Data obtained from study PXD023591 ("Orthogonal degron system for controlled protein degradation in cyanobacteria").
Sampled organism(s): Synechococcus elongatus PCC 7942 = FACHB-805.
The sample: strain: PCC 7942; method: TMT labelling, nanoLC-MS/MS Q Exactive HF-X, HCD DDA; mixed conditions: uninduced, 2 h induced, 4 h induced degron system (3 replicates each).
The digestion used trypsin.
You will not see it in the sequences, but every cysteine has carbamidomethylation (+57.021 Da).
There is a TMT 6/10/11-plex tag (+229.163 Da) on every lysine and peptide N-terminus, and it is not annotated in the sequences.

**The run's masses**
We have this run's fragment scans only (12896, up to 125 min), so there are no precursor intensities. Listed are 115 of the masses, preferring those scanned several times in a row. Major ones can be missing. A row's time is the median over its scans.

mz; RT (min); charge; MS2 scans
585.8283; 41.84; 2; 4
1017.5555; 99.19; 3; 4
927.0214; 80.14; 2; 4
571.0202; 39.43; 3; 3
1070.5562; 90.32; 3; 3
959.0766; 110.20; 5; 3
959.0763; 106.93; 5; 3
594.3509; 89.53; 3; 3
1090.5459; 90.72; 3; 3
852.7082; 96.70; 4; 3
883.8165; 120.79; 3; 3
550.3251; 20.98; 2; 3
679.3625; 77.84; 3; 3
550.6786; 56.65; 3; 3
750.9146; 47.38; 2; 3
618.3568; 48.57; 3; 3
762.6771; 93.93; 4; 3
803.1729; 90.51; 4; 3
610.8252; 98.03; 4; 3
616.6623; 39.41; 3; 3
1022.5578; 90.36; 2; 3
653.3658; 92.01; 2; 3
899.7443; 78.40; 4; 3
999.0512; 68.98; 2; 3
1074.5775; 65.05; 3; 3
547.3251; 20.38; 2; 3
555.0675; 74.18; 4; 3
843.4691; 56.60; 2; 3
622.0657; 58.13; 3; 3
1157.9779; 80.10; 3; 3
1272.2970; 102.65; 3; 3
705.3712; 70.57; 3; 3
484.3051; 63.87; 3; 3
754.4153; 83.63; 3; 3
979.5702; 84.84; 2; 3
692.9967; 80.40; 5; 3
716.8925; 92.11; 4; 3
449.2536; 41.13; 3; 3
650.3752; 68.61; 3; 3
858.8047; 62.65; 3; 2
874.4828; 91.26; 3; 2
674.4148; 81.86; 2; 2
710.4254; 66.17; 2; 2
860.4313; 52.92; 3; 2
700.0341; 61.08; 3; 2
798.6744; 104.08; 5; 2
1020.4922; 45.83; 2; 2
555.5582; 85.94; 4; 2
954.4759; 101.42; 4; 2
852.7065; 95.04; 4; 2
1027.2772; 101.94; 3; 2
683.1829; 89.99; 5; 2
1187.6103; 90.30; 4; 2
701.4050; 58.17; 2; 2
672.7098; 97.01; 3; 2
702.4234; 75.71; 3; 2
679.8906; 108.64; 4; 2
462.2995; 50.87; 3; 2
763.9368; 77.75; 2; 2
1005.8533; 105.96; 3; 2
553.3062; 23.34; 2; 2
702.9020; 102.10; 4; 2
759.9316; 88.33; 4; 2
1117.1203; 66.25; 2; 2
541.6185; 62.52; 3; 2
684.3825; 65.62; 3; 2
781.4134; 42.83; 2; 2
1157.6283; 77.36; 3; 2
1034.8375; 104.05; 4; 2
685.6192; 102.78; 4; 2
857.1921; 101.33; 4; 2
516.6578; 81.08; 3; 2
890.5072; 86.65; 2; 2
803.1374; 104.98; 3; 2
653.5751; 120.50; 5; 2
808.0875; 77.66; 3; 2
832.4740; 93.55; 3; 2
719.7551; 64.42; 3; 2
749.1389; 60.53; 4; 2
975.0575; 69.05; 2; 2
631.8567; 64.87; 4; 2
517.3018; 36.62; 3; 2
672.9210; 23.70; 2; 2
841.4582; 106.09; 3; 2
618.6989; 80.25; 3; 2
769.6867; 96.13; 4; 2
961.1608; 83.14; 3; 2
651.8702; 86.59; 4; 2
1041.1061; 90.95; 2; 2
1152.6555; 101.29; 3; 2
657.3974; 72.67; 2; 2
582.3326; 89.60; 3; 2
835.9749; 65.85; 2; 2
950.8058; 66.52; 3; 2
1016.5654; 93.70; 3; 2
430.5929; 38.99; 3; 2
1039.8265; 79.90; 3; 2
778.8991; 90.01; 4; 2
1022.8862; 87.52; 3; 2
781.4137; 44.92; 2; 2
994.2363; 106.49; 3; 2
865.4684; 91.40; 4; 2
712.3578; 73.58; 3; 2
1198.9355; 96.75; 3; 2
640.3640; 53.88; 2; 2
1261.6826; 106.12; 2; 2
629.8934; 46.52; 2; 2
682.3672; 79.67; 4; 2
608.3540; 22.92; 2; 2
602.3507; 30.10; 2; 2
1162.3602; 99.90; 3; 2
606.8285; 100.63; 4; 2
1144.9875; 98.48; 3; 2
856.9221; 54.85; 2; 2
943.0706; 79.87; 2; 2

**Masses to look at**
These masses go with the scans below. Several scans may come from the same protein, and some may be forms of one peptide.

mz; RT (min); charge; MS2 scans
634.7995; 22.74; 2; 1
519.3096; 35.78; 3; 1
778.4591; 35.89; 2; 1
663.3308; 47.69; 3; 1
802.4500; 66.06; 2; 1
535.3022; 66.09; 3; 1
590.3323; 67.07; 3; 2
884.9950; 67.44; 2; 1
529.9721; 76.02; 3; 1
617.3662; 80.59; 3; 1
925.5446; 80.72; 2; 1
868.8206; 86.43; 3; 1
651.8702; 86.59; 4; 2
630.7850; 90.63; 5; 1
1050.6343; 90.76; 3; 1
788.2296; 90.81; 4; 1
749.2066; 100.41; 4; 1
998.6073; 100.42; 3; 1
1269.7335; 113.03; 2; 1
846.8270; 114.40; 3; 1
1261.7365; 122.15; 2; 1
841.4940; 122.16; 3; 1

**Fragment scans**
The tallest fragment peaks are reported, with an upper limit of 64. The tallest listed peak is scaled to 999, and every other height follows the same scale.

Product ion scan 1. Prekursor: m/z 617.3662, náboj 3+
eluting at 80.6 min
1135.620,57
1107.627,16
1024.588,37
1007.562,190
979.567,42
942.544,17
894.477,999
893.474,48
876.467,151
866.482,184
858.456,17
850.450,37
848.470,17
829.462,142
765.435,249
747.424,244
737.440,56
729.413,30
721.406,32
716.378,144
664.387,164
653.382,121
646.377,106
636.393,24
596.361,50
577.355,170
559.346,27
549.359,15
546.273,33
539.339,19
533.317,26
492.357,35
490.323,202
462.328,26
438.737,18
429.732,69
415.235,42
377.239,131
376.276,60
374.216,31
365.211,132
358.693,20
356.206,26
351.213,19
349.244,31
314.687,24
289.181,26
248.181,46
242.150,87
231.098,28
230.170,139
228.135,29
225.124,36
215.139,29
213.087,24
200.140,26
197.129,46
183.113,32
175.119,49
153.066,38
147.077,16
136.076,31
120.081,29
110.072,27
Annotation: {"y1": 376.276, "y2": 539.339, "y3": 596.361, "y4": 653.382, "b3": 546.273, "b5": 716.378, "b6": 829.462, "b7": 942.544, "y9-NH3^2": 559.346, "Imm-Y": 136.076, "cleaved tag": 230.170}
Top hit: NSDAVLLAAIGGYK - 90%

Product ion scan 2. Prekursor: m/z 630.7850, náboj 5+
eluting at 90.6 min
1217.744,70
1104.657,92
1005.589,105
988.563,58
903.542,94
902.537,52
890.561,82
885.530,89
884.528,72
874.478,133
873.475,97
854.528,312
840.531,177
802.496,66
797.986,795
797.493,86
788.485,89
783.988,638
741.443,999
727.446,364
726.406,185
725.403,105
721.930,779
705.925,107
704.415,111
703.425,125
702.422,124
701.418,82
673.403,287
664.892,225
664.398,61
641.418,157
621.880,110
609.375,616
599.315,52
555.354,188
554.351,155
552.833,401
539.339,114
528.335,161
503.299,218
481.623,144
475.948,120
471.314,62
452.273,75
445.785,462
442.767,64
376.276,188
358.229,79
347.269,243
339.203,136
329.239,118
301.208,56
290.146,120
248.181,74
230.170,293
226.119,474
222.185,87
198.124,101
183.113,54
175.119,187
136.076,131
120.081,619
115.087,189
Annotation: {"y1": 175.119, "y6": 890.561, "y6^2": 445.785, "y7": 1005.589, "y7^2": 503.299, "y8": 1104.657, "y8^2": 552.833, "y9": 1217.744, "y9^2": 609.375, "y10^2": 673.403, "y11^2": 721.930, "y11^3": 481.623, "b1": 301.208, "b2": 358.229, "b3": 471.314, "b4": 528.335, "b5": 641.418, "b6": 788.485, "b10^2": 621.880, "b12^2": 705.925, "b13^2": 741.443, "b14^2": 797.986, "b15^2": 854.528, "y5-NH3": 802.496, "y7-NH3": 988.563, "y10-H2O^2": 664.398, "y10-NH3^2": 664.892, "internal-PQ-CO": 198.124, "internal-PQ": 226.119, "internal-LPQ": 339.203, "Imm-F": 120.081, "cleaved tag": 230.170}
Top hit: AGLGLFANLRPAAILPQLVDASSLKR - 99%

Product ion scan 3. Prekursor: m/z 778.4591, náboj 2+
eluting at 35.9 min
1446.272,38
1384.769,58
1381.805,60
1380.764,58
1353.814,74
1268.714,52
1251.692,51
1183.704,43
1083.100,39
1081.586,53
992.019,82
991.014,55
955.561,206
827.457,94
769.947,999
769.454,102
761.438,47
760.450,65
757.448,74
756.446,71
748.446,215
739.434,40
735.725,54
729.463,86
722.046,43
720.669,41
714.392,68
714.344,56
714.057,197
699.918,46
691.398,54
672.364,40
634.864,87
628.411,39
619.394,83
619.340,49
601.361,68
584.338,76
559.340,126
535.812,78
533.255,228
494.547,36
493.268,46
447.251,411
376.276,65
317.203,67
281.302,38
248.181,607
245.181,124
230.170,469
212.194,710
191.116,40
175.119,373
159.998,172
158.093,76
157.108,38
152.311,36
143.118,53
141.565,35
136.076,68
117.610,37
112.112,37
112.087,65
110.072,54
Annotation: {"y1": 175.119, "y6": 628.411, "y7": 729.463, "y9": 955.561, "b1": 317.203, "b3": 601.361, "b5": 827.457, "b7^2": 493.268, "b10": 1268.714, "b10^2": 634.864, "b11": 1381.805, "b11^2": 691.398, "y1-H2O": 157.108, "y1-NH3": 158.093, "b3-NH3": 584.338, "b8-NH3": 1081.586, "b10-NH3": 1251.692, "a11": 1353.814, "parent-H2O^2": 769.454, "parent-NH3^2": 769.947, "Imm-R-NH3": 112.087, "cleaved tag": 230.170}
Top hit: SQRPETGLLGLR - 99%

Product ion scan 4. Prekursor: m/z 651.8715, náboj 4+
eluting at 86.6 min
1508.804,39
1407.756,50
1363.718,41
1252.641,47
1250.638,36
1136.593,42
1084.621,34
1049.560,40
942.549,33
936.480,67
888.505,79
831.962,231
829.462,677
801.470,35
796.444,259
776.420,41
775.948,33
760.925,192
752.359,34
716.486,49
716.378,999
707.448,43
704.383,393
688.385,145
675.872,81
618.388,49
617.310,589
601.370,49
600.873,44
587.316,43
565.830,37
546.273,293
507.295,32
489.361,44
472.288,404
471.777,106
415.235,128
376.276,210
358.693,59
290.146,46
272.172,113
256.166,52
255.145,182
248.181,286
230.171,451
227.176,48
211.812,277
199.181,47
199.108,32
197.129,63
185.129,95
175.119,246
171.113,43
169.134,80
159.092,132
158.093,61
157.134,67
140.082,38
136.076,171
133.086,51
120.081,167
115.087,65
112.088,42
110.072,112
Against scan 1, the neutral mass is about 754.38 Da heavier. Recurring here: that scan's b3, b5, b6 and b7. Shifted by that mass: scan 1's y4 to 1407.756 (y10 here).
Annotation: {"y1": 175.119, "y2": 272.172, "y4": 472.288, "y5": 587.316, "y7^2": 565.830, "y9^2": 675.872, "y10": 1407.756, "y10^2": 704.383, "y11^2": 760.925, "y12^2": 796.444, "y13^2": 831.962, "y14^2": 888.505, "b3": 546.273, "b4": 617.310, "b5": 716.378, "b6": 829.462, "b7": 942.549, "b9": 1084.621, "y1-NH3": 158.093, "y2-NH3": 255.145, "a5": 688.385, "a6": 801.470, "internal-LA-CO": 157.134, "internal-AV": 171.113, "internal-LA": 185.129, "internal-LL-CO": 199.181, "internal-LL": 227.176, "internal-LAA": 256.166, "Imm-R-NH3": 112.088, "Imm-Y": 136.076, "Imm-W": 159.092, "cleaved tag": 230.171}
Top hit: NSDAVLLAAIGGYKWDSLPR - 99%

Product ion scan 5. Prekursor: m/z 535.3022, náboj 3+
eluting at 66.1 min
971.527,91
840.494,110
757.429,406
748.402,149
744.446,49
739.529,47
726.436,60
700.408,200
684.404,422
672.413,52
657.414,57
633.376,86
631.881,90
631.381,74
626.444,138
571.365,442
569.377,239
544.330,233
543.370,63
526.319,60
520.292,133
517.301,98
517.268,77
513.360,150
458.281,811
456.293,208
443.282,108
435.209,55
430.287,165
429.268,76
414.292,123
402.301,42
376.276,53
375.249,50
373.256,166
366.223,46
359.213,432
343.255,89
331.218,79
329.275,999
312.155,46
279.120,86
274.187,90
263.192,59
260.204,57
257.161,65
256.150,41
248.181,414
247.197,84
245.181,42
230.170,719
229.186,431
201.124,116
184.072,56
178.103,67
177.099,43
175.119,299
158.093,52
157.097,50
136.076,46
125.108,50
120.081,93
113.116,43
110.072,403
Annotation: {"y1": 175.119, "y2": 274.187, "y3": 373.256, "y4": 520.292, "y5": 633.376, "y6": 748.402, "y9^2": 517.268, "b1": 359.213, "b2": 458.281, "b3": 571.365, "b4": 700.408, "b5": 757.429, "b7": 971.527, "y1-NH3": 158.093, "y2-NH3": 257.161, "y4-CH4SO": 456.293, "y5-CH4SO": 569.377, "y6-CH4SO": 684.404, "y8-CH4SO": 840.494, "a1": 331.218, "a2": 430.287, "a3": 543.370, "a4": 672.413, "cleaved tag": 230.170}
Top hit: EVIEGVDLM(+15.99)VVR - 99%

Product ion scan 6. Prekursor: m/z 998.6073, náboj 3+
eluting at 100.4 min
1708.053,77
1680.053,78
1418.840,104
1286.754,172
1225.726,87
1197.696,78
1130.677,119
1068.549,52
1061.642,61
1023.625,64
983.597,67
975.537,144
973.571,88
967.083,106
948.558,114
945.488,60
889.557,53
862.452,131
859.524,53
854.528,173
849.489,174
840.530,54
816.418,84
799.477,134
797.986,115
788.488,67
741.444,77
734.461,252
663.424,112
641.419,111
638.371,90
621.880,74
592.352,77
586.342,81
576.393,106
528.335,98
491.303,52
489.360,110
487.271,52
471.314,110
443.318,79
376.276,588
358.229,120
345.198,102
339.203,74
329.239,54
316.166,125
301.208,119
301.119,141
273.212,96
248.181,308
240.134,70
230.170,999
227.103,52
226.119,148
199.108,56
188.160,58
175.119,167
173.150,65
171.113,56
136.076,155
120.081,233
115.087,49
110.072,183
Against scan 2, this peptide measures about 156.09 Da lighter. The peaks in common include that scan's b3, b4, b5, b6, b10^2, b13^2, b14^2 and b15^2. Shifted by that mass: scan 2's y6 to 734.461 (y5 here), y7 to 849.489 (y6 here), y8 to 948.558 (y7 here), y9 to 1061.642 (y8 here).
Annotation: {"y1": 376.276, "y2": 489.360, "y3": 576.393, "y4": 663.424, "y5": 734.461, "y6": 849.489, "y7": 948.558, "y8": 1061.642, "y10": 1286.754, "b1": 301.208, "b2": 358.229, "b3": 471.314, "b4": 528.335, "b5": 641.419, "b6": 788.488, "b7": 859.524, "b8": 973.571, "b10^2": 621.880, "b13^2": 741.444, "b14^2": 797.986, "b15": 1708.053, "b15^2": 854.528, "b17^2": 967.083, "b18^2": 1023.625, "b20^2": 1130.677, "b10-NH3": 1225.726, "a1": 273.212, "a3": 443.318, "a15": 1680.053, "internal-GL": 171.113, "internal-PQ": 226.119, "internal-PAA": 240.134, "internal-LPQ": 339.203, "Imm-F": 120.081, "cleaved tag": 230.170}
Top hit: AGLGLFANLRPAAILPQLVDASSLK - 99%
Probable co-eluting peptide: LVEIDIAVDPCEGTNLCAYGQPGSM(+15.99)AVLAISEK [z=4] - y3 592.352, b5 799.477, y6 889.557, b7 983.597, b9 1197.696

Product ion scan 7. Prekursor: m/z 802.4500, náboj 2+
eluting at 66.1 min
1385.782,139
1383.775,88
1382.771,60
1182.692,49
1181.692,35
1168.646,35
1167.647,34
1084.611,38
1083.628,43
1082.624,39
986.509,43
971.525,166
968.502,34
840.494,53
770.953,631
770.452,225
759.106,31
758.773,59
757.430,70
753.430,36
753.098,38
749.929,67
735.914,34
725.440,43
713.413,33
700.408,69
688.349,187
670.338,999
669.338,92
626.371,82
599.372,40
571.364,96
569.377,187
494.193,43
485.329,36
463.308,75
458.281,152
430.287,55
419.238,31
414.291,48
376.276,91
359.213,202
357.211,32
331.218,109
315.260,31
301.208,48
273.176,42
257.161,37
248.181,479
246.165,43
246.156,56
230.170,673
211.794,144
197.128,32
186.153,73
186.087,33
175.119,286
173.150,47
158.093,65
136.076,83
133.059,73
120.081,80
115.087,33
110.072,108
The same neutral mass as scan 5, in a different charge state and at about the same time. Shared peaks include that scan's b1, b2, b3, b4, b5, b7 and y1.
Annotation: {"y1": 175.119, "b1": 359.213, "b2": 458.281, "b3": 571.364, "b4": 700.408, "b5": 757.430, "b7": 971.525, "b8": 1084.611, "y1-NH3": 158.093, "y2-NH3": 257.161, "y5-CH4SO": 569.377, "y8-CH4SO": 840.494, "y10-CH4SO": 1082.624, "y11-CH4SO": 1181.692, "b9-CH4SO": 1167.647, "a1": 331.218, "a2": 430.287, "parent-CH4SO^2": 770.452, "cleaved tag": 230.170, "y10-CH4SO iso1": 1083.628, "b9-CH4SO iso1": 1168.646, "y11-CH4SO iso1": 1182.692}
Top hit: EVIEGVDLM(+15.99)VVR - 99%

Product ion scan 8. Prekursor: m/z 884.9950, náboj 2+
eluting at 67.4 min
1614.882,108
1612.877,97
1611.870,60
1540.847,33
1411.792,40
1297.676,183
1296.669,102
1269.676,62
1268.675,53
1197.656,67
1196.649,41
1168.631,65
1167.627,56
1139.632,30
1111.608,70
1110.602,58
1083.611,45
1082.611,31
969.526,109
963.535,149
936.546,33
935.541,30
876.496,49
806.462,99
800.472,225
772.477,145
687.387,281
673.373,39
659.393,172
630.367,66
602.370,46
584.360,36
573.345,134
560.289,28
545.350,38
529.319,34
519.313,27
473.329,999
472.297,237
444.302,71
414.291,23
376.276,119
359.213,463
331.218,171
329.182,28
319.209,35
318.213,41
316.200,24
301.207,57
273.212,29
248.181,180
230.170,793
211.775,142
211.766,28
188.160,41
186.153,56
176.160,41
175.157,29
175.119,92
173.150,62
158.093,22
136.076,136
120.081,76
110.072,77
Annotation: {"y1": 376.276, "y2": 473.329, "y3": 602.370, "y4": 659.393, "y5": 806.462, "y6": 969.526, "y7": 1082.611, "y8": 1139.632, "y9": 1196.649, "b1": 359.213, "b2": 472.297, "b3": 573.345, "b4": 630.367, "b5": 687.387, "b6": 800.472, "b7": 963.535, "b8": 1110.602, "b9": 1167.627, "b10": 1296.669, "y3-H2O": 584.360, "a1": 331.218, "a2": 444.302, "a3": 545.350, "a6": 772.477, "a7": 935.541, "a10": 1268.675, "internal-LTGG": 329.182, "Imm-F": 120.081, "Imm-Y": 136.076, "cleaved tag": 230.170, "a7 iso1": 936.546, "b8 iso1": 1111.608, "b9 iso1": 1168.631, "a10 iso1": 1269.676}
Top hit: ELTGGIYFGEPK - 99%

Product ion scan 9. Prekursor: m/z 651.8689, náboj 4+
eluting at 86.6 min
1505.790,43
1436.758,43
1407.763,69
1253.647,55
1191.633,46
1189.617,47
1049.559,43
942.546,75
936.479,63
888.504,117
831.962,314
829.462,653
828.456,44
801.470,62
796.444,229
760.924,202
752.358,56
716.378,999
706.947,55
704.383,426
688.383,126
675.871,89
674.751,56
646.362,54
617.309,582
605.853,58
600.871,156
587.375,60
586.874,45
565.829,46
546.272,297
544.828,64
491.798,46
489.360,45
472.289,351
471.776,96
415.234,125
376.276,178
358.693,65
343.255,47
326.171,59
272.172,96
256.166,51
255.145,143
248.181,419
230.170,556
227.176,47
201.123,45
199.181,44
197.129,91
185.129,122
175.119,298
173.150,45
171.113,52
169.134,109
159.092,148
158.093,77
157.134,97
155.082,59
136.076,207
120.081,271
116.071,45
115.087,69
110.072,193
Same precursor as scan 4 and at about the same time. Shared peaks include scan 4's y7^2, y9^2, y10, y10^2, y11^2, y12^2, y13^2 and y14^2.
Annotation: {"y1": 175.119, "y2": 272.172, "y4": 472.289, "y7^2": 565.829, "y9^2": 675.871, "y10": 1407.763, "y10^2": 704.383, "y11^2": 760.924, "y12^2": 796.444, "y13^2": 831.962, "y14^2": 888.504, "b3": 546.272, "b4": 617.309, "b5": 716.378, "b6": 829.462, "b7": 942.546, "y1-NH3": 158.093, "y2-NH3": 255.145, "a5": 688.383, "a6": 801.470, "internal-LA-CO": 157.134, "internal-AV": 171.113, "internal-LA": 185.129, "internal-LL-CO": 199.181, "internal-SL": 201.123, "internal-LL": 227.176, "internal-LAA": 256.166, "Imm-Y": 136.076, "Imm-W": 159.092, "cleaved tag": 230.170}
Top hit: NSDAVLLAAIGGYKWDSLPR - 99%

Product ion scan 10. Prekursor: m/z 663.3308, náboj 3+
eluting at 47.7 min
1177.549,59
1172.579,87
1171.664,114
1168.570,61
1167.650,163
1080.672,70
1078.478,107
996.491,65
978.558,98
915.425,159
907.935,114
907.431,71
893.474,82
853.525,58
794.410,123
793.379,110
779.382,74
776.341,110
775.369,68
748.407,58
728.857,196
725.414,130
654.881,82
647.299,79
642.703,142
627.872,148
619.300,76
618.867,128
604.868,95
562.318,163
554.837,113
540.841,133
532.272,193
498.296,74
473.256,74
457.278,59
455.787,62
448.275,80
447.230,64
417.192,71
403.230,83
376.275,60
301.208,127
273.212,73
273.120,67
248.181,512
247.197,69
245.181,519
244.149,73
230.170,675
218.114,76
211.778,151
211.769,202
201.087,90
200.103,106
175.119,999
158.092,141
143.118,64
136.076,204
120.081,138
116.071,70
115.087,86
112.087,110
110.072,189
Annotation: {"y1": 175.119, "y3": 403.230, "y4": 532.272, "y5": 647.299, "y6": 776.341, "b1": 301.208, "b2": 448.275, "b3": 562.318, "b5": 794.410, "b6": 893.474, "b10^2": 728.857, "b11^2": 793.379, "b13^2": 907.431, "y1-NH3": 158.092, "y2-NH3": 273.120, "y7-NH3": 915.425, "y8-NH3": 1078.478, "y9-NH3": 1177.549, "a1": 273.212, "Imm-R-NH3": 112.087, "Imm-F": 120.081, "Imm-Y": 136.076, "cleaved tag": 230.170, "b13^2 iso1": 907.935}
Top hit: AFNTMVYREDEIDR - 99%

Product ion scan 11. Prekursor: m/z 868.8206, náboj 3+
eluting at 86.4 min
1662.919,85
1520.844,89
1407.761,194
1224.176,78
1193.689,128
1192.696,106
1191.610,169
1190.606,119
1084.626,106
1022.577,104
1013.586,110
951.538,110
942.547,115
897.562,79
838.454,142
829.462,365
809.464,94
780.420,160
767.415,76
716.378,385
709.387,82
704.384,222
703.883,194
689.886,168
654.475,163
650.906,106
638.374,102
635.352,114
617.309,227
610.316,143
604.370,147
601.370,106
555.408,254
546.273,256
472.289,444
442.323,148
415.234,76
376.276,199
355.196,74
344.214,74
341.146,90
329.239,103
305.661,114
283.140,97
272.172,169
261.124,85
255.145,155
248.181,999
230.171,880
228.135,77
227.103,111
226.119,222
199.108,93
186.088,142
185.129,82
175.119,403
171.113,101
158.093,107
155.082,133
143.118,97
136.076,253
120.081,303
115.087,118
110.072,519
The same neutral mass as scan 9, in a different charge state and at about the same time. Shared peaks include scan 9's b5, b6, b7, y1, y2, y4, y10 and y10^2.
Annotation: {"y1": 175.119, "y2": 272.172, "y4": 472.289, "y10": 1407.761, "y10^2": 704.384, "y11": 1520.844, "y13": 1662.919, "b1": 344.214, "b3": 546.273, "b4": 617.309, "b5": 716.378, "b6": 829.462, "b7": 942.547, "b8": 1013.586, "b9": 1084.626, "y1-NH3": 158.093, "y2-NH3": 255.145, "y4-NH3^2": 228.135, "Imm-Y": 136.076, "cleaved tag": 230.171}
Top hit: NSDAVLLAAIGGYKWDSLPR - 99%

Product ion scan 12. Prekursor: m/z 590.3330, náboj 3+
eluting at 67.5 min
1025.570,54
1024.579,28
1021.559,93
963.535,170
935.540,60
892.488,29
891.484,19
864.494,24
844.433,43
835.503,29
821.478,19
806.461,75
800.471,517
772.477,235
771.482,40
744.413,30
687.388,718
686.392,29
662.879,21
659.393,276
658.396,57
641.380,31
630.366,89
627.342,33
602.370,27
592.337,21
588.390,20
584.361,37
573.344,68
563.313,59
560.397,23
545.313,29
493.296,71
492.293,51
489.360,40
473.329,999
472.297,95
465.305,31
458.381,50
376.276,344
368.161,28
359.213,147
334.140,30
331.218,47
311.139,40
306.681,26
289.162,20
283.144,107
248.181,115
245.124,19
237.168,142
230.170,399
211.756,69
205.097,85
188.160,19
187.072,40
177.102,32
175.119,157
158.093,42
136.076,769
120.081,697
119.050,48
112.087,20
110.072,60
The same neutral mass as scan 8, in a different charge state and at about the same time. Recurring here: that scan's b5, b6, b7, y1, y2, y3, y4 and y5.
Annotation: {"y1": 376.276, "y2": 473.329, "y2^2": 237.168, "y3": 602.370, "y4": 659.393, "y5": 806.461, "b1": 359.213, "b2": 472.297, "b3": 573.344, "b4": 630.366, "b5": 687.388, "b6": 800.471, "b7": 963.535, "y3-H2O": 584.361, "y4-H2O": 641.380, "a1": 331.218, "a6": 772.477, "a7": 935.540, "internal-FG-CO": 177.102, "internal-GE": 187.072, "internal-FG": 205.097, "internal-YF-CO": 283.144, "internal-YF": 311.139, "internal-FGE": 334.140, "internal-YFG": 368.161, "Imm-F": 120.081, "Imm-Y": 136.076, "cleaved tag": 230.170}
Top hit: ELTGGIYFGEPK - 99%

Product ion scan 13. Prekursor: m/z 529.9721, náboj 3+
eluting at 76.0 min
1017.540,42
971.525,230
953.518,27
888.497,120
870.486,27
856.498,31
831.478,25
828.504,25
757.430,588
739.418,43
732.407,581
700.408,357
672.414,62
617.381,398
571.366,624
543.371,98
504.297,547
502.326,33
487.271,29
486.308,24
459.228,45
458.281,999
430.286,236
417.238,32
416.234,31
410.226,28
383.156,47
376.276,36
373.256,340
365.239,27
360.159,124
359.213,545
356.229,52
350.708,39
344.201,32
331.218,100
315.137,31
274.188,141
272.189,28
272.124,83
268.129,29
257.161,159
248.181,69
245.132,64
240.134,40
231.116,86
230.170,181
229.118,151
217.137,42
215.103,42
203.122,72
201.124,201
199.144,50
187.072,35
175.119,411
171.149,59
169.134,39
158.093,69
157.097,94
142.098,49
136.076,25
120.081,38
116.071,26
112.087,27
Compared with scan 5, the neutral mass is about 15.99 Da lighter. Shared peaks include that scan's b2, b3, b4, b5, b7, y1, y2 and y3. Shifted by that mass: that scan's y4 to 504.297, y5 to 617.381, y6 to 732.407.
Annotation: {"y1": 175.119, "y2": 274.188, "y3": 373.256, "y4": 504.297, "y5": 617.381, "y6": 732.407, "y7": 831.478, "y8": 888.497, "y9": 1017.540, "b1": 359.213, "b2": 458.281, "b3": 571.366, "b4": 700.408, "b5": 757.430, "b6": 856.498, "b7": 971.525, "y1-NH3": 158.093, "y2-NH3": 257.161, "y3-NH3": 356.229, "y4-NH3": 487.271, "y8-H2O": 870.486, "b5-H2O": 739.418, "b7-H2O": 953.518, "a1": 331.218, "a2": 430.286, "a3": 543.371, "a4": 672.414, "a6": 828.504, "internal-GV": 157.097, "internal-VV-CO": 171.149, "internal-EG": 187.072, "internal-VV": 199.144, "internal-DL-CO": 201.124, "internal-MV-CO": 203.122, "internal-VD": 215.103, "internal-LM-CO": 217.137, "internal-DL": 229.118, "internal-MV": 231.116, "internal-LM": 245.132, "internal-GVD": 272.124, "internal-LMV": 344.201, "internal-DLM": 360.159, "internal-VDLM": 459.228, "Imm-R-NH3": 112.087, "cleaved tag": 230.170}
Top hit: EVIEGVDLMVVR - 99%

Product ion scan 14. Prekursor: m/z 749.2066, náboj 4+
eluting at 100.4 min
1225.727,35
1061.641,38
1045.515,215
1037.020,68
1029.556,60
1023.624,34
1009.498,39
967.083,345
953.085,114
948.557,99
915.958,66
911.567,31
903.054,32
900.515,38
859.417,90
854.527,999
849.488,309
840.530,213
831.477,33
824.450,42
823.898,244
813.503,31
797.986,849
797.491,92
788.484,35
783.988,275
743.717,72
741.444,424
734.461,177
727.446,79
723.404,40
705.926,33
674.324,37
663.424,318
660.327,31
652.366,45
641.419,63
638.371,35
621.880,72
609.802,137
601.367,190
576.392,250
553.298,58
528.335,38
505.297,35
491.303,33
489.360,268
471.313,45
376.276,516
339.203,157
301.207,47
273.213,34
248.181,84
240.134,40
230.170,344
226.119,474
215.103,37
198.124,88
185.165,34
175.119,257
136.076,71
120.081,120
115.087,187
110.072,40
The same neutral mass as scan 6, at another charge and at about the same time. Recurring here: that scan's y1, y2, y3, y4, y5, y6, y7 and y8.
Annotation: {"y1": 376.276, "y2": 489.360, "y3": 576.392, "y4": 663.424, "y5": 734.461, "y6": 849.488, "y7": 948.557, "y8": 1061.641, "b1": 301.207, "b3": 471.313, "b4": 528.335, "b5": 641.419, "b6": 788.484, "b10^2": 621.880, "b12^2": 705.926, "b13^2": 741.444, "b14^2": 797.986, "b15^2": 854.527, "b16^2": 903.054, "b17^2": 967.083, "b18^2": 1023.624, "y6-H2O": 831.477, "b10-NH3": 1225.727, "a1": 273.213, "internal-PQ-CO": 198.124, "internal-VD": 215.103, "internal-PQ": 226.119, "internal-PAA": 240.134, "internal-LPQ": 339.203, "internal-PQLVD": 553.298, "Imm-F": 120.081, "cleaved tag": 230.170}
Top hit: AGLGLFANLRPAAILPQLVDASSLK - 99%

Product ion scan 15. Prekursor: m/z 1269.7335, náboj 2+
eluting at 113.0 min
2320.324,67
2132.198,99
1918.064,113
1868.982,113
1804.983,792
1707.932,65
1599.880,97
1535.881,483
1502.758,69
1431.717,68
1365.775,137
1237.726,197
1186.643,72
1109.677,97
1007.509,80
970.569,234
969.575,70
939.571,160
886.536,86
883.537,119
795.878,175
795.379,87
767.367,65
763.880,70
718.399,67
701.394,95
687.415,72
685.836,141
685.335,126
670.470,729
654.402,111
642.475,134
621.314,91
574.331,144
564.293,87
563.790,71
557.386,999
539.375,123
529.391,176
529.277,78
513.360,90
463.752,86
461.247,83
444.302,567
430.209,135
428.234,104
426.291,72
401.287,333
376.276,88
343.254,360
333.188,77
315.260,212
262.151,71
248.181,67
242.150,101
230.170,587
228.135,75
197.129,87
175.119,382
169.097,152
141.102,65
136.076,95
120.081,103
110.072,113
Annotation: {"y1": 175.119, "y3": 401.287, "y8": 886.536, "y15": 1599.880, "y18": 1868.982, "b1": 343.254, "b2": 444.302, "b3": 557.386, "b4": 670.470, "b7": 939.571, "b9": 1109.677, "y9-CH4SO": 969.575, "y13-CH4SO": 1365.775, "y15-CH4SO": 1535.881, "y17-CH4SO": 1707.932, "y18-CH4SO": 1804.983, "y19-CH4SO": 1918.064, "y21-CH4SO": 2132.198, "b2-H2O": 426.291, "b3-H2O": 539.375, "a1": 315.260, "a3": 529.391, "a4": 642.475, "parent-CH4SO^2": 1237.726, "internal-GIG": 228.135, "cleaved tag": 230.170}
Top hit: ITLLPGDGIGPEIM(+15.99)AVTVDILR - 90%

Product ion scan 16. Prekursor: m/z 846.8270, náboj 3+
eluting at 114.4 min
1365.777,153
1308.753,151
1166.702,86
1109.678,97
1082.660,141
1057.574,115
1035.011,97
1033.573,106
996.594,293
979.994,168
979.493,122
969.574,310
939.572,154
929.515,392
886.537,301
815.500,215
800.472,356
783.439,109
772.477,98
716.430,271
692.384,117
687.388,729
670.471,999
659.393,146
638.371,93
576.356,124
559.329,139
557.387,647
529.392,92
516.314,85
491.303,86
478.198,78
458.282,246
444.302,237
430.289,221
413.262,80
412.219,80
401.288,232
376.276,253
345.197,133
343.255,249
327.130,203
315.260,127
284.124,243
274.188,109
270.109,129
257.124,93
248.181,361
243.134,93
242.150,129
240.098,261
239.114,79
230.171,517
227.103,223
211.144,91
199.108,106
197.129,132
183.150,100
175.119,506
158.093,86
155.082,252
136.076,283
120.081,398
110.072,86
Same neutral mass as scan 15, in a different charge state. Shared peaks include that scan's b2, b3, b4, b7, b9, y1, y3 and y8.
Annotation: {"y1": 175.119, "y3": 401.288, "y4": 516.314, "y6": 716.430, "y7": 815.500, "y8": 886.537, "y9": 1033.573, "b1": 343.255, "b2": 444.302, "b3": 557.387, "b4": 670.471, "b7": 939.572, "b8": 996.594, "b9": 1109.678, "b10": 1166.702, "y1-NH3": 158.093, "y9-CH4SO": 969.574, "y10-CH4SO": 1082.660, "y12-CH4SO": 1308.753, "y13-CH4SO": 1365.777, "a1": 315.260, "a3": 529.392, "internal-PGD": 270.109, "internal-GPE": 284.124, "internal-PGDG": 327.130, "cleaved tag": 230.171}
Top hit: ITLLPGDGIGPEIM(+15.99)AVTVDILR - 90%

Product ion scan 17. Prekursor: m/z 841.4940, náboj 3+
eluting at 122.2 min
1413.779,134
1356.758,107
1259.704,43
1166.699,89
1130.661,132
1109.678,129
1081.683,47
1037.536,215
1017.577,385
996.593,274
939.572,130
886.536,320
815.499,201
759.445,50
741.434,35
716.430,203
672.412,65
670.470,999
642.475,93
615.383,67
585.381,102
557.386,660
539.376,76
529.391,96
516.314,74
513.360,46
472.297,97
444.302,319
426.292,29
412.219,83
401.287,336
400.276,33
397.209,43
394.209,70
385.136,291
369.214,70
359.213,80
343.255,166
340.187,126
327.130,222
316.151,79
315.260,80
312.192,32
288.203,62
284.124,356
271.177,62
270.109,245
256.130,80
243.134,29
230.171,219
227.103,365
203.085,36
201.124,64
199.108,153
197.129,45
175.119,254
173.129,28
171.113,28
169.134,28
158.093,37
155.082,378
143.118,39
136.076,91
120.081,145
Against scan 15, the neutral mass is about 15.99 Da lighter. Recurring here: that scan's b2, b3, b4, b7, b9, y1, y3 and y8.
Annotation: {"y1": 175.119, "y2": 288.203, "y3": 401.287, "y4": 516.314, "y5": 615.383, "y6": 716.430, "y7": 815.499, "y8": 886.536, "y9": 1017.577, "y10": 1130.661, "y11": 1259.704, "y12": 1356.758, "y13": 1413.779, "b1": 343.255, "b2": 444.302, "b3": 557.386, "b4": 670.470, "b7": 939.572, "b8": 996.593, "b9": 1109.678, "b10": 1166.699, "y1-NH3": 158.093, "y2-NH3": 271.177, "b2-H2O": 426.292, "b3-H2O": 539.376, "a1": 315.260, "a3": 529.391, "a4": 642.475, "a9": 1081.683, "internal-GI-CO": 143.118, "internal-PG": 155.082, "internal-GI": 171.113, "internal-VT-CO": 173.129, "internal-PE-CO": 199.108, "internal-VT": 201.124, "internal-MA": 203.085, "internal-PE": 227.103, "internal-EI": 243.134, "internal-PGD": 270.109, "internal-GPE": 284.124, "internal-TVD": 316.151, "internal-PGDG": 327.130, "internal-PEI": 340.187, "internal-IGPE": 397.209, "cleaved tag": 230.171}
Top hit: ITLLPGDGIGPEIMAVTVDILR - 90%

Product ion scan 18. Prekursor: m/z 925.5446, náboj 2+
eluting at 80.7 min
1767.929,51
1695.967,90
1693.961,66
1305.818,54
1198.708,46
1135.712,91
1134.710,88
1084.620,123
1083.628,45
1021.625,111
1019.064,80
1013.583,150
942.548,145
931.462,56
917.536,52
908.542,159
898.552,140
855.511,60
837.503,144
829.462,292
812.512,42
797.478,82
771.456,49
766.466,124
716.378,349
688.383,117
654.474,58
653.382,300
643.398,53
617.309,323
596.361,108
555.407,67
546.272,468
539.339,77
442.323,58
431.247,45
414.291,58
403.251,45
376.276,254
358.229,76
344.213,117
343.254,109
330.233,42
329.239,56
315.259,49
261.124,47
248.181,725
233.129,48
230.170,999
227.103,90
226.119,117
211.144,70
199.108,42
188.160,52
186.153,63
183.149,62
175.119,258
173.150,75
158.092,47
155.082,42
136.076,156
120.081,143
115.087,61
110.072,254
Same neutral mass as scan 1, at another charge and at about the same time. The peaks in common include scan 1's b3, b5, b6, b7, y1, y2, y3 and y4.
Annotation: {"y1": 376.276, "y2": 539.339, "y3": 596.361, "y4": 653.382, "y5": 766.466, "y6": 837.503, "y7": 908.542, "y8": 1021.625, "y9": 1134.710, "b1": 344.213, "b2": 431.247, "b3": 546.272, "b4": 617.309, "b5": 716.378, "b6": 829.462, "b7": 942.548, "b8": 1013.583, "b9": 1084.620, "a2": 403.251, "a5": 688.383, "Imm-Y": 136.076, "cleaved tag": 230.170, "y9 iso1": 1135.712}
Top hit: NSDAVLLAAIGGYK - 99%

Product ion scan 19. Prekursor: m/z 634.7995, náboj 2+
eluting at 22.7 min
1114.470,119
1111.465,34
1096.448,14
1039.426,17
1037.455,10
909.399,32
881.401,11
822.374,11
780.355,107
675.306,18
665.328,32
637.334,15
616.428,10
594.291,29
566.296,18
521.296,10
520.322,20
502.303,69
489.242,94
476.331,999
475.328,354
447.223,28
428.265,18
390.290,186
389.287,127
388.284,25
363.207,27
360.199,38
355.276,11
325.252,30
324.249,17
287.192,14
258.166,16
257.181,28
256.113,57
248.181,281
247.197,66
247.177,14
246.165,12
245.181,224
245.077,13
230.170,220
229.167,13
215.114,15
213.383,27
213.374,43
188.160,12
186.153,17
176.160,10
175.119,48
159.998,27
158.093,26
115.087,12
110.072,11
Annotation: {"y1": 175.119, "y3": 360.199, "y4": 489.242, "y6": 675.306, "y7": 822.374, "b1": 287.192, "b2": 447.223, "b3": 594.291, "b4": 665.328, "b5": 780.355, "b6": 909.399, "b7": 1037.455, "y1-NH3": 158.093, "y2-NH3": 215.114, "a3": 566.296, "a4": 637.334, "a6": 881.401, "cleaved tag": 230.170}
Top hit: GCFADEQGR - 90%

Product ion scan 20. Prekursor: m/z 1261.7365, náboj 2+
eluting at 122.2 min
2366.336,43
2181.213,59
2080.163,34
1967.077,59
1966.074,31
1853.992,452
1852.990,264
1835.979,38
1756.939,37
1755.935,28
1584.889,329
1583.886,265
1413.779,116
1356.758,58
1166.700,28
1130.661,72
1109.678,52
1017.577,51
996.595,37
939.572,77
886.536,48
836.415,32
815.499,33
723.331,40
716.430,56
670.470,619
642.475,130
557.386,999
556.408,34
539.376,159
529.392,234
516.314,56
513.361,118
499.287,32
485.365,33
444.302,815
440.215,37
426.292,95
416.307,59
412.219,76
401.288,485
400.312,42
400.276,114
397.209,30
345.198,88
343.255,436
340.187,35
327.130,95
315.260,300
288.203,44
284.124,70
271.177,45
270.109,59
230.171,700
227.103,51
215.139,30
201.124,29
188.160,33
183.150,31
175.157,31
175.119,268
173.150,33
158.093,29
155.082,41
The same neutral mass as scan 17, in a different charge state and at about the same time. Recurring here: scan 17's y4, y6, y7, y8, y9, y10, y12 and y13.
Annotation: {"y1": 175.119, "y2": 288.203, "y3": 401.288, "y4": 516.314, "y6": 716.430, "y7": 815.499, "y8": 886.536, "y9": 1017.577, "y10": 1130.661, "y12": 1356.758, "y13": 1413.779, "y15": 1583.886, "y17": 1755.935, "y18": 1852.990, "y19": 1966.074, "b1": 343.255, "b2": 444.302, "b3": 557.386, "b4": 670.470, "b7": 939.572, "b8": 996.595, "b9": 1109.678, "b10": 1166.700, "y1-NH3": 158.093, "y2-NH3": 271.177, "y4-NH3": 499.287, "b2-H2O": 426.292, "b3-H2O": 539.376, "a1": 315.260, "a2": 416.307, "a3": 529.392, "a4": 642.475, "internal-PG": 155.082, "internal-VT": 201.124, "internal-TL": 215.139, "internal-PE": 227.103, "internal-PGD": 270.109, "internal-GPE": 284.124, "internal-PGDG": 327.130, "internal-PEI": 340.187, "internal-IGPE": 397.209, "internal-PGDGI": 440.215, "cleaved tag": 230.171, "y15 iso1": 1584.889, "y17 iso1": 1756.939, "y18 iso1": 1853.992, "y19 iso1": 1967.077}
Top hit: ITLLPGDGIGPEIMAVTVDILR - 99%

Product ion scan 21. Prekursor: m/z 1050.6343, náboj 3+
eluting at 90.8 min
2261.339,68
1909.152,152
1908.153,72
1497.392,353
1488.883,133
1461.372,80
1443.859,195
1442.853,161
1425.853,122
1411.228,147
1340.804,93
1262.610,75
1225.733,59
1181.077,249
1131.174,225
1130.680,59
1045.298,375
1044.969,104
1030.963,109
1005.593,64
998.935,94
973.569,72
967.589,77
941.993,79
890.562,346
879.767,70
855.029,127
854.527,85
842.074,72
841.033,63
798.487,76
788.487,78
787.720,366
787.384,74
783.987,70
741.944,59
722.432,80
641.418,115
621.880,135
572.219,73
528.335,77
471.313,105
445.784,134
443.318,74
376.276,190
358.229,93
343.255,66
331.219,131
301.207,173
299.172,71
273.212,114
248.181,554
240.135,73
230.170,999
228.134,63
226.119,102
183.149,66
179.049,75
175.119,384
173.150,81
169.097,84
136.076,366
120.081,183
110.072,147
The same neutral mass as scan 2, in a different charge state and at about the same time. The peaks in common include scan 2's b5, b6, b10^2, b15^2, y1, y6, y6^2 and y7.
Annotation: {"y1": 175.119, "y6": 890.562, "y6^2": 445.784, "y7": 1005.593, "y11": 1442.853, "y16": 1908.153, "b1": 301.207, "b2": 358.229, "b3": 471.313, "b4": 528.335, "b5": 641.418, "b6": 788.487, "b8": 973.569, "b10^2": 621.880, "b15^2": 854.527, "b20^2": 1130.680, "b10-NH3": 1225.733, "a1": 273.212, "a3": 443.318, "parent-NH3^3": 1044.969, "internal-GLG": 228.134, "internal-PAA": 240.135, "internal-ANL": 299.172, "Imm-F": 120.081, "cleaved tag": 230.170, "b15^2 iso1": 855.029, "parent-NH3^3 iso1": 1045.298, "y11 iso1": 1443.859, "y16 iso1": 1909.152}
Top hit: AGLGLFANLRPAAILPQLVDASSLKR - 90%

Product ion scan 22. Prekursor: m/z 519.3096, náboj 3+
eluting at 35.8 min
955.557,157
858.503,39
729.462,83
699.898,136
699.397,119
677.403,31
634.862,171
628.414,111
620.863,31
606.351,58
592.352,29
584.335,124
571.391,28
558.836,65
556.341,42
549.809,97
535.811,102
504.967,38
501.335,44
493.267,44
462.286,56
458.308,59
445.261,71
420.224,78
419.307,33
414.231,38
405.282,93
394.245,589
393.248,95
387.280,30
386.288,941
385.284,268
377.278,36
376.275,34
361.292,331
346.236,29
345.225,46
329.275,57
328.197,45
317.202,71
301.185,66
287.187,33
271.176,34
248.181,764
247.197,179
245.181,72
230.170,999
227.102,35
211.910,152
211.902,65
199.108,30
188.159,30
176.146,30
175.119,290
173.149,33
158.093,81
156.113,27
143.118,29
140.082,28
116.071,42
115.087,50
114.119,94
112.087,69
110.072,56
The same neutral mass as scan 3, in a different charge state and at about the same time. Shared peaks include that scan's b1, b7^2, b10^2, y1, y6, y7 and y9.
Annotation: {"y1": 175.119, "y3": 345.225, "y4": 458.308, "y5": 571.391, "y6": 628.414, "y7": 729.462, "y8": 858.503, "y9": 955.557, "b1": 317.202, "b2": 445.261, "b3^2": 301.185, "b5^2": 414.231, "b7^2": 493.267, "b8^2": 549.809, "b9^2": 606.351, "b10^2": 634.862, "y1-NH3": 158.093, "y2-NH3": 271.176, "y3-NH3": 328.197, "b3-NH3": 584.335, "Imm-R-NH3": 112.087, "cleaved tag": 230.170}
Top hit: SQRPETGLLGLR - 99%

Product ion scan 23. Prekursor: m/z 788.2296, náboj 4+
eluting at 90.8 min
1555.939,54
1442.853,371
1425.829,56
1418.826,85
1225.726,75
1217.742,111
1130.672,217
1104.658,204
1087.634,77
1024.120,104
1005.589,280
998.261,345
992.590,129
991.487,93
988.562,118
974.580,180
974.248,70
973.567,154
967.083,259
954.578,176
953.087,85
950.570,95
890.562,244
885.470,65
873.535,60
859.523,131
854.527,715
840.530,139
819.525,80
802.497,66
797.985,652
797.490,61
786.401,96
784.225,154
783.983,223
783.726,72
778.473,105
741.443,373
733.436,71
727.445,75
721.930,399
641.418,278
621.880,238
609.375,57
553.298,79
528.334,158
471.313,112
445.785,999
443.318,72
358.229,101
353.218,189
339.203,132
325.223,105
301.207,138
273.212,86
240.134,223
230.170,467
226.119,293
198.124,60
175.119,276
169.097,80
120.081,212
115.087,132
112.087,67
Same neutral mass as scan 2, at another charge and at about the same time. The peaks in common include that scan's y1, y6, y6^2, y7, y8, y9, y9^2 and y11^2.
Annotation: {"y1": 175.119, "y5": 819.525, "y6": 890.562, "y6^2": 445.785, "y7": 1005.589, "y8": 1104.658, "y9": 1217.742, "y9^2": 609.375, "y11": 1442.853, "y11^2": 721.930, "y12": 1555.939, "y12^2": 778.473, "y16^2": 954.578, "y25^3": 950.570, "b1": 301.207, "b2": 358.229, "b3": 471.313, "b4": 528.334, "b5": 641.418, "b7": 859.523, "b8": 973.567, "b10^2": 621.880, "b13^2": 741.443, "b14^2": 797.985, "b15^2": 854.527, "b17^2": 967.083, "b20^2": 1130.672, "b25^3": 992.590, "y5-NH3": 802.497, "y6-NH3": 873.535, "y7-NH3": 988.562, "y8-NH3": 1087.634, "y11-NH3": 1425.829, "y17-NH3^2": 1024.120, "b10-NH3": 1225.726, "a1": 273.212, "a3": 443.318, "parent-H2O^4": 783.726, "internal-PA": 169.097, "internal-PQ-CO": 198.124, "internal-PQ": 226.119, "internal-PAA": 240.134, "internal-LPQ": 339.203, "internal-PAAI": 353.218, "internal-PQLVD": 553.298, "Imm-R-NH3": 112.087, "Imm-F": 120.081, "cleaved tag": 230.170, "parent-H2O^4 iso1": 783.983}
Top hit: AGLGLFANLRPAAILPQLVDASSLKR - 99%

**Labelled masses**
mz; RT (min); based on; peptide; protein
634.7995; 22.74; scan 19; GCFADEQGR; leuB
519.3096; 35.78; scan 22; SQRPETGLLGLR; leuB
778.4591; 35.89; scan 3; SQRPETGLLGLR; leuB
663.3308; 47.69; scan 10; AFNTMVYREDEIDR; leuB
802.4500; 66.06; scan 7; EVIEGVDLM(+15.99)VVR; leuB
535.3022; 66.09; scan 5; EVIEGVDLM(+15.99)VVR; leuB
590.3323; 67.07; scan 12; ELTGGIYFGEPK; leuB
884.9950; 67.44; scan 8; ELTGGIYFGEPK; leuB
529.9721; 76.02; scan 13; EVIEGVDLMVVR; leuB
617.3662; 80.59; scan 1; NSDAVLLAAIGGYK; leuB
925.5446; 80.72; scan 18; NSDAVLLAAIGGYK; leuB
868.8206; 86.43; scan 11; NSDAVLLAAIGGYKWDSLPR; leuB
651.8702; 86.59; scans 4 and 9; NSDAVLLAAIGGYKWDSLPR; leuB
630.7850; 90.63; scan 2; AGLGLFANLRPAAILPQLVDASSLKR; leuB
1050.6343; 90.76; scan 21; AGLGLFANLRPAAILPQLVDASSLKR; leuB
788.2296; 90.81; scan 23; AGLGLFANLRPAAILPQLVDASSLKR; leuB
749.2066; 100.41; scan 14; AGLGLFANLRPAAILPQLVDASSLK; leuB
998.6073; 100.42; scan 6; AGLGLFANLRPAAILPQLVDASSLK; leuB
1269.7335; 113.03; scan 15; ITLLPGDGIGPEIM(+15.99)AVTVDILR; leuB
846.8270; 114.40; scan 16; ITLLPGDGIGPEIM(+15.99)AVTVDILR; leuB
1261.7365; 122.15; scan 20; ITLLPGDGIGPEIMAVTVDILR; leuB
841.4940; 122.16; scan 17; ITLLPGDGIGPEIMAVTVDILR; leuB

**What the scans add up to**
- Scans 1, 2, 3, 4, 5, 6, 7, 8, 9, 10, 11, 12, 13, 14, 15, 16, 17, 18, 19, 20, 21, 22 and 23: 10 peptides of 3-isopropylmalate dehydrogenase (leuB, Q31N34). These scans cover residues 7-28, 67-157 and 160-173 of its 365 residues.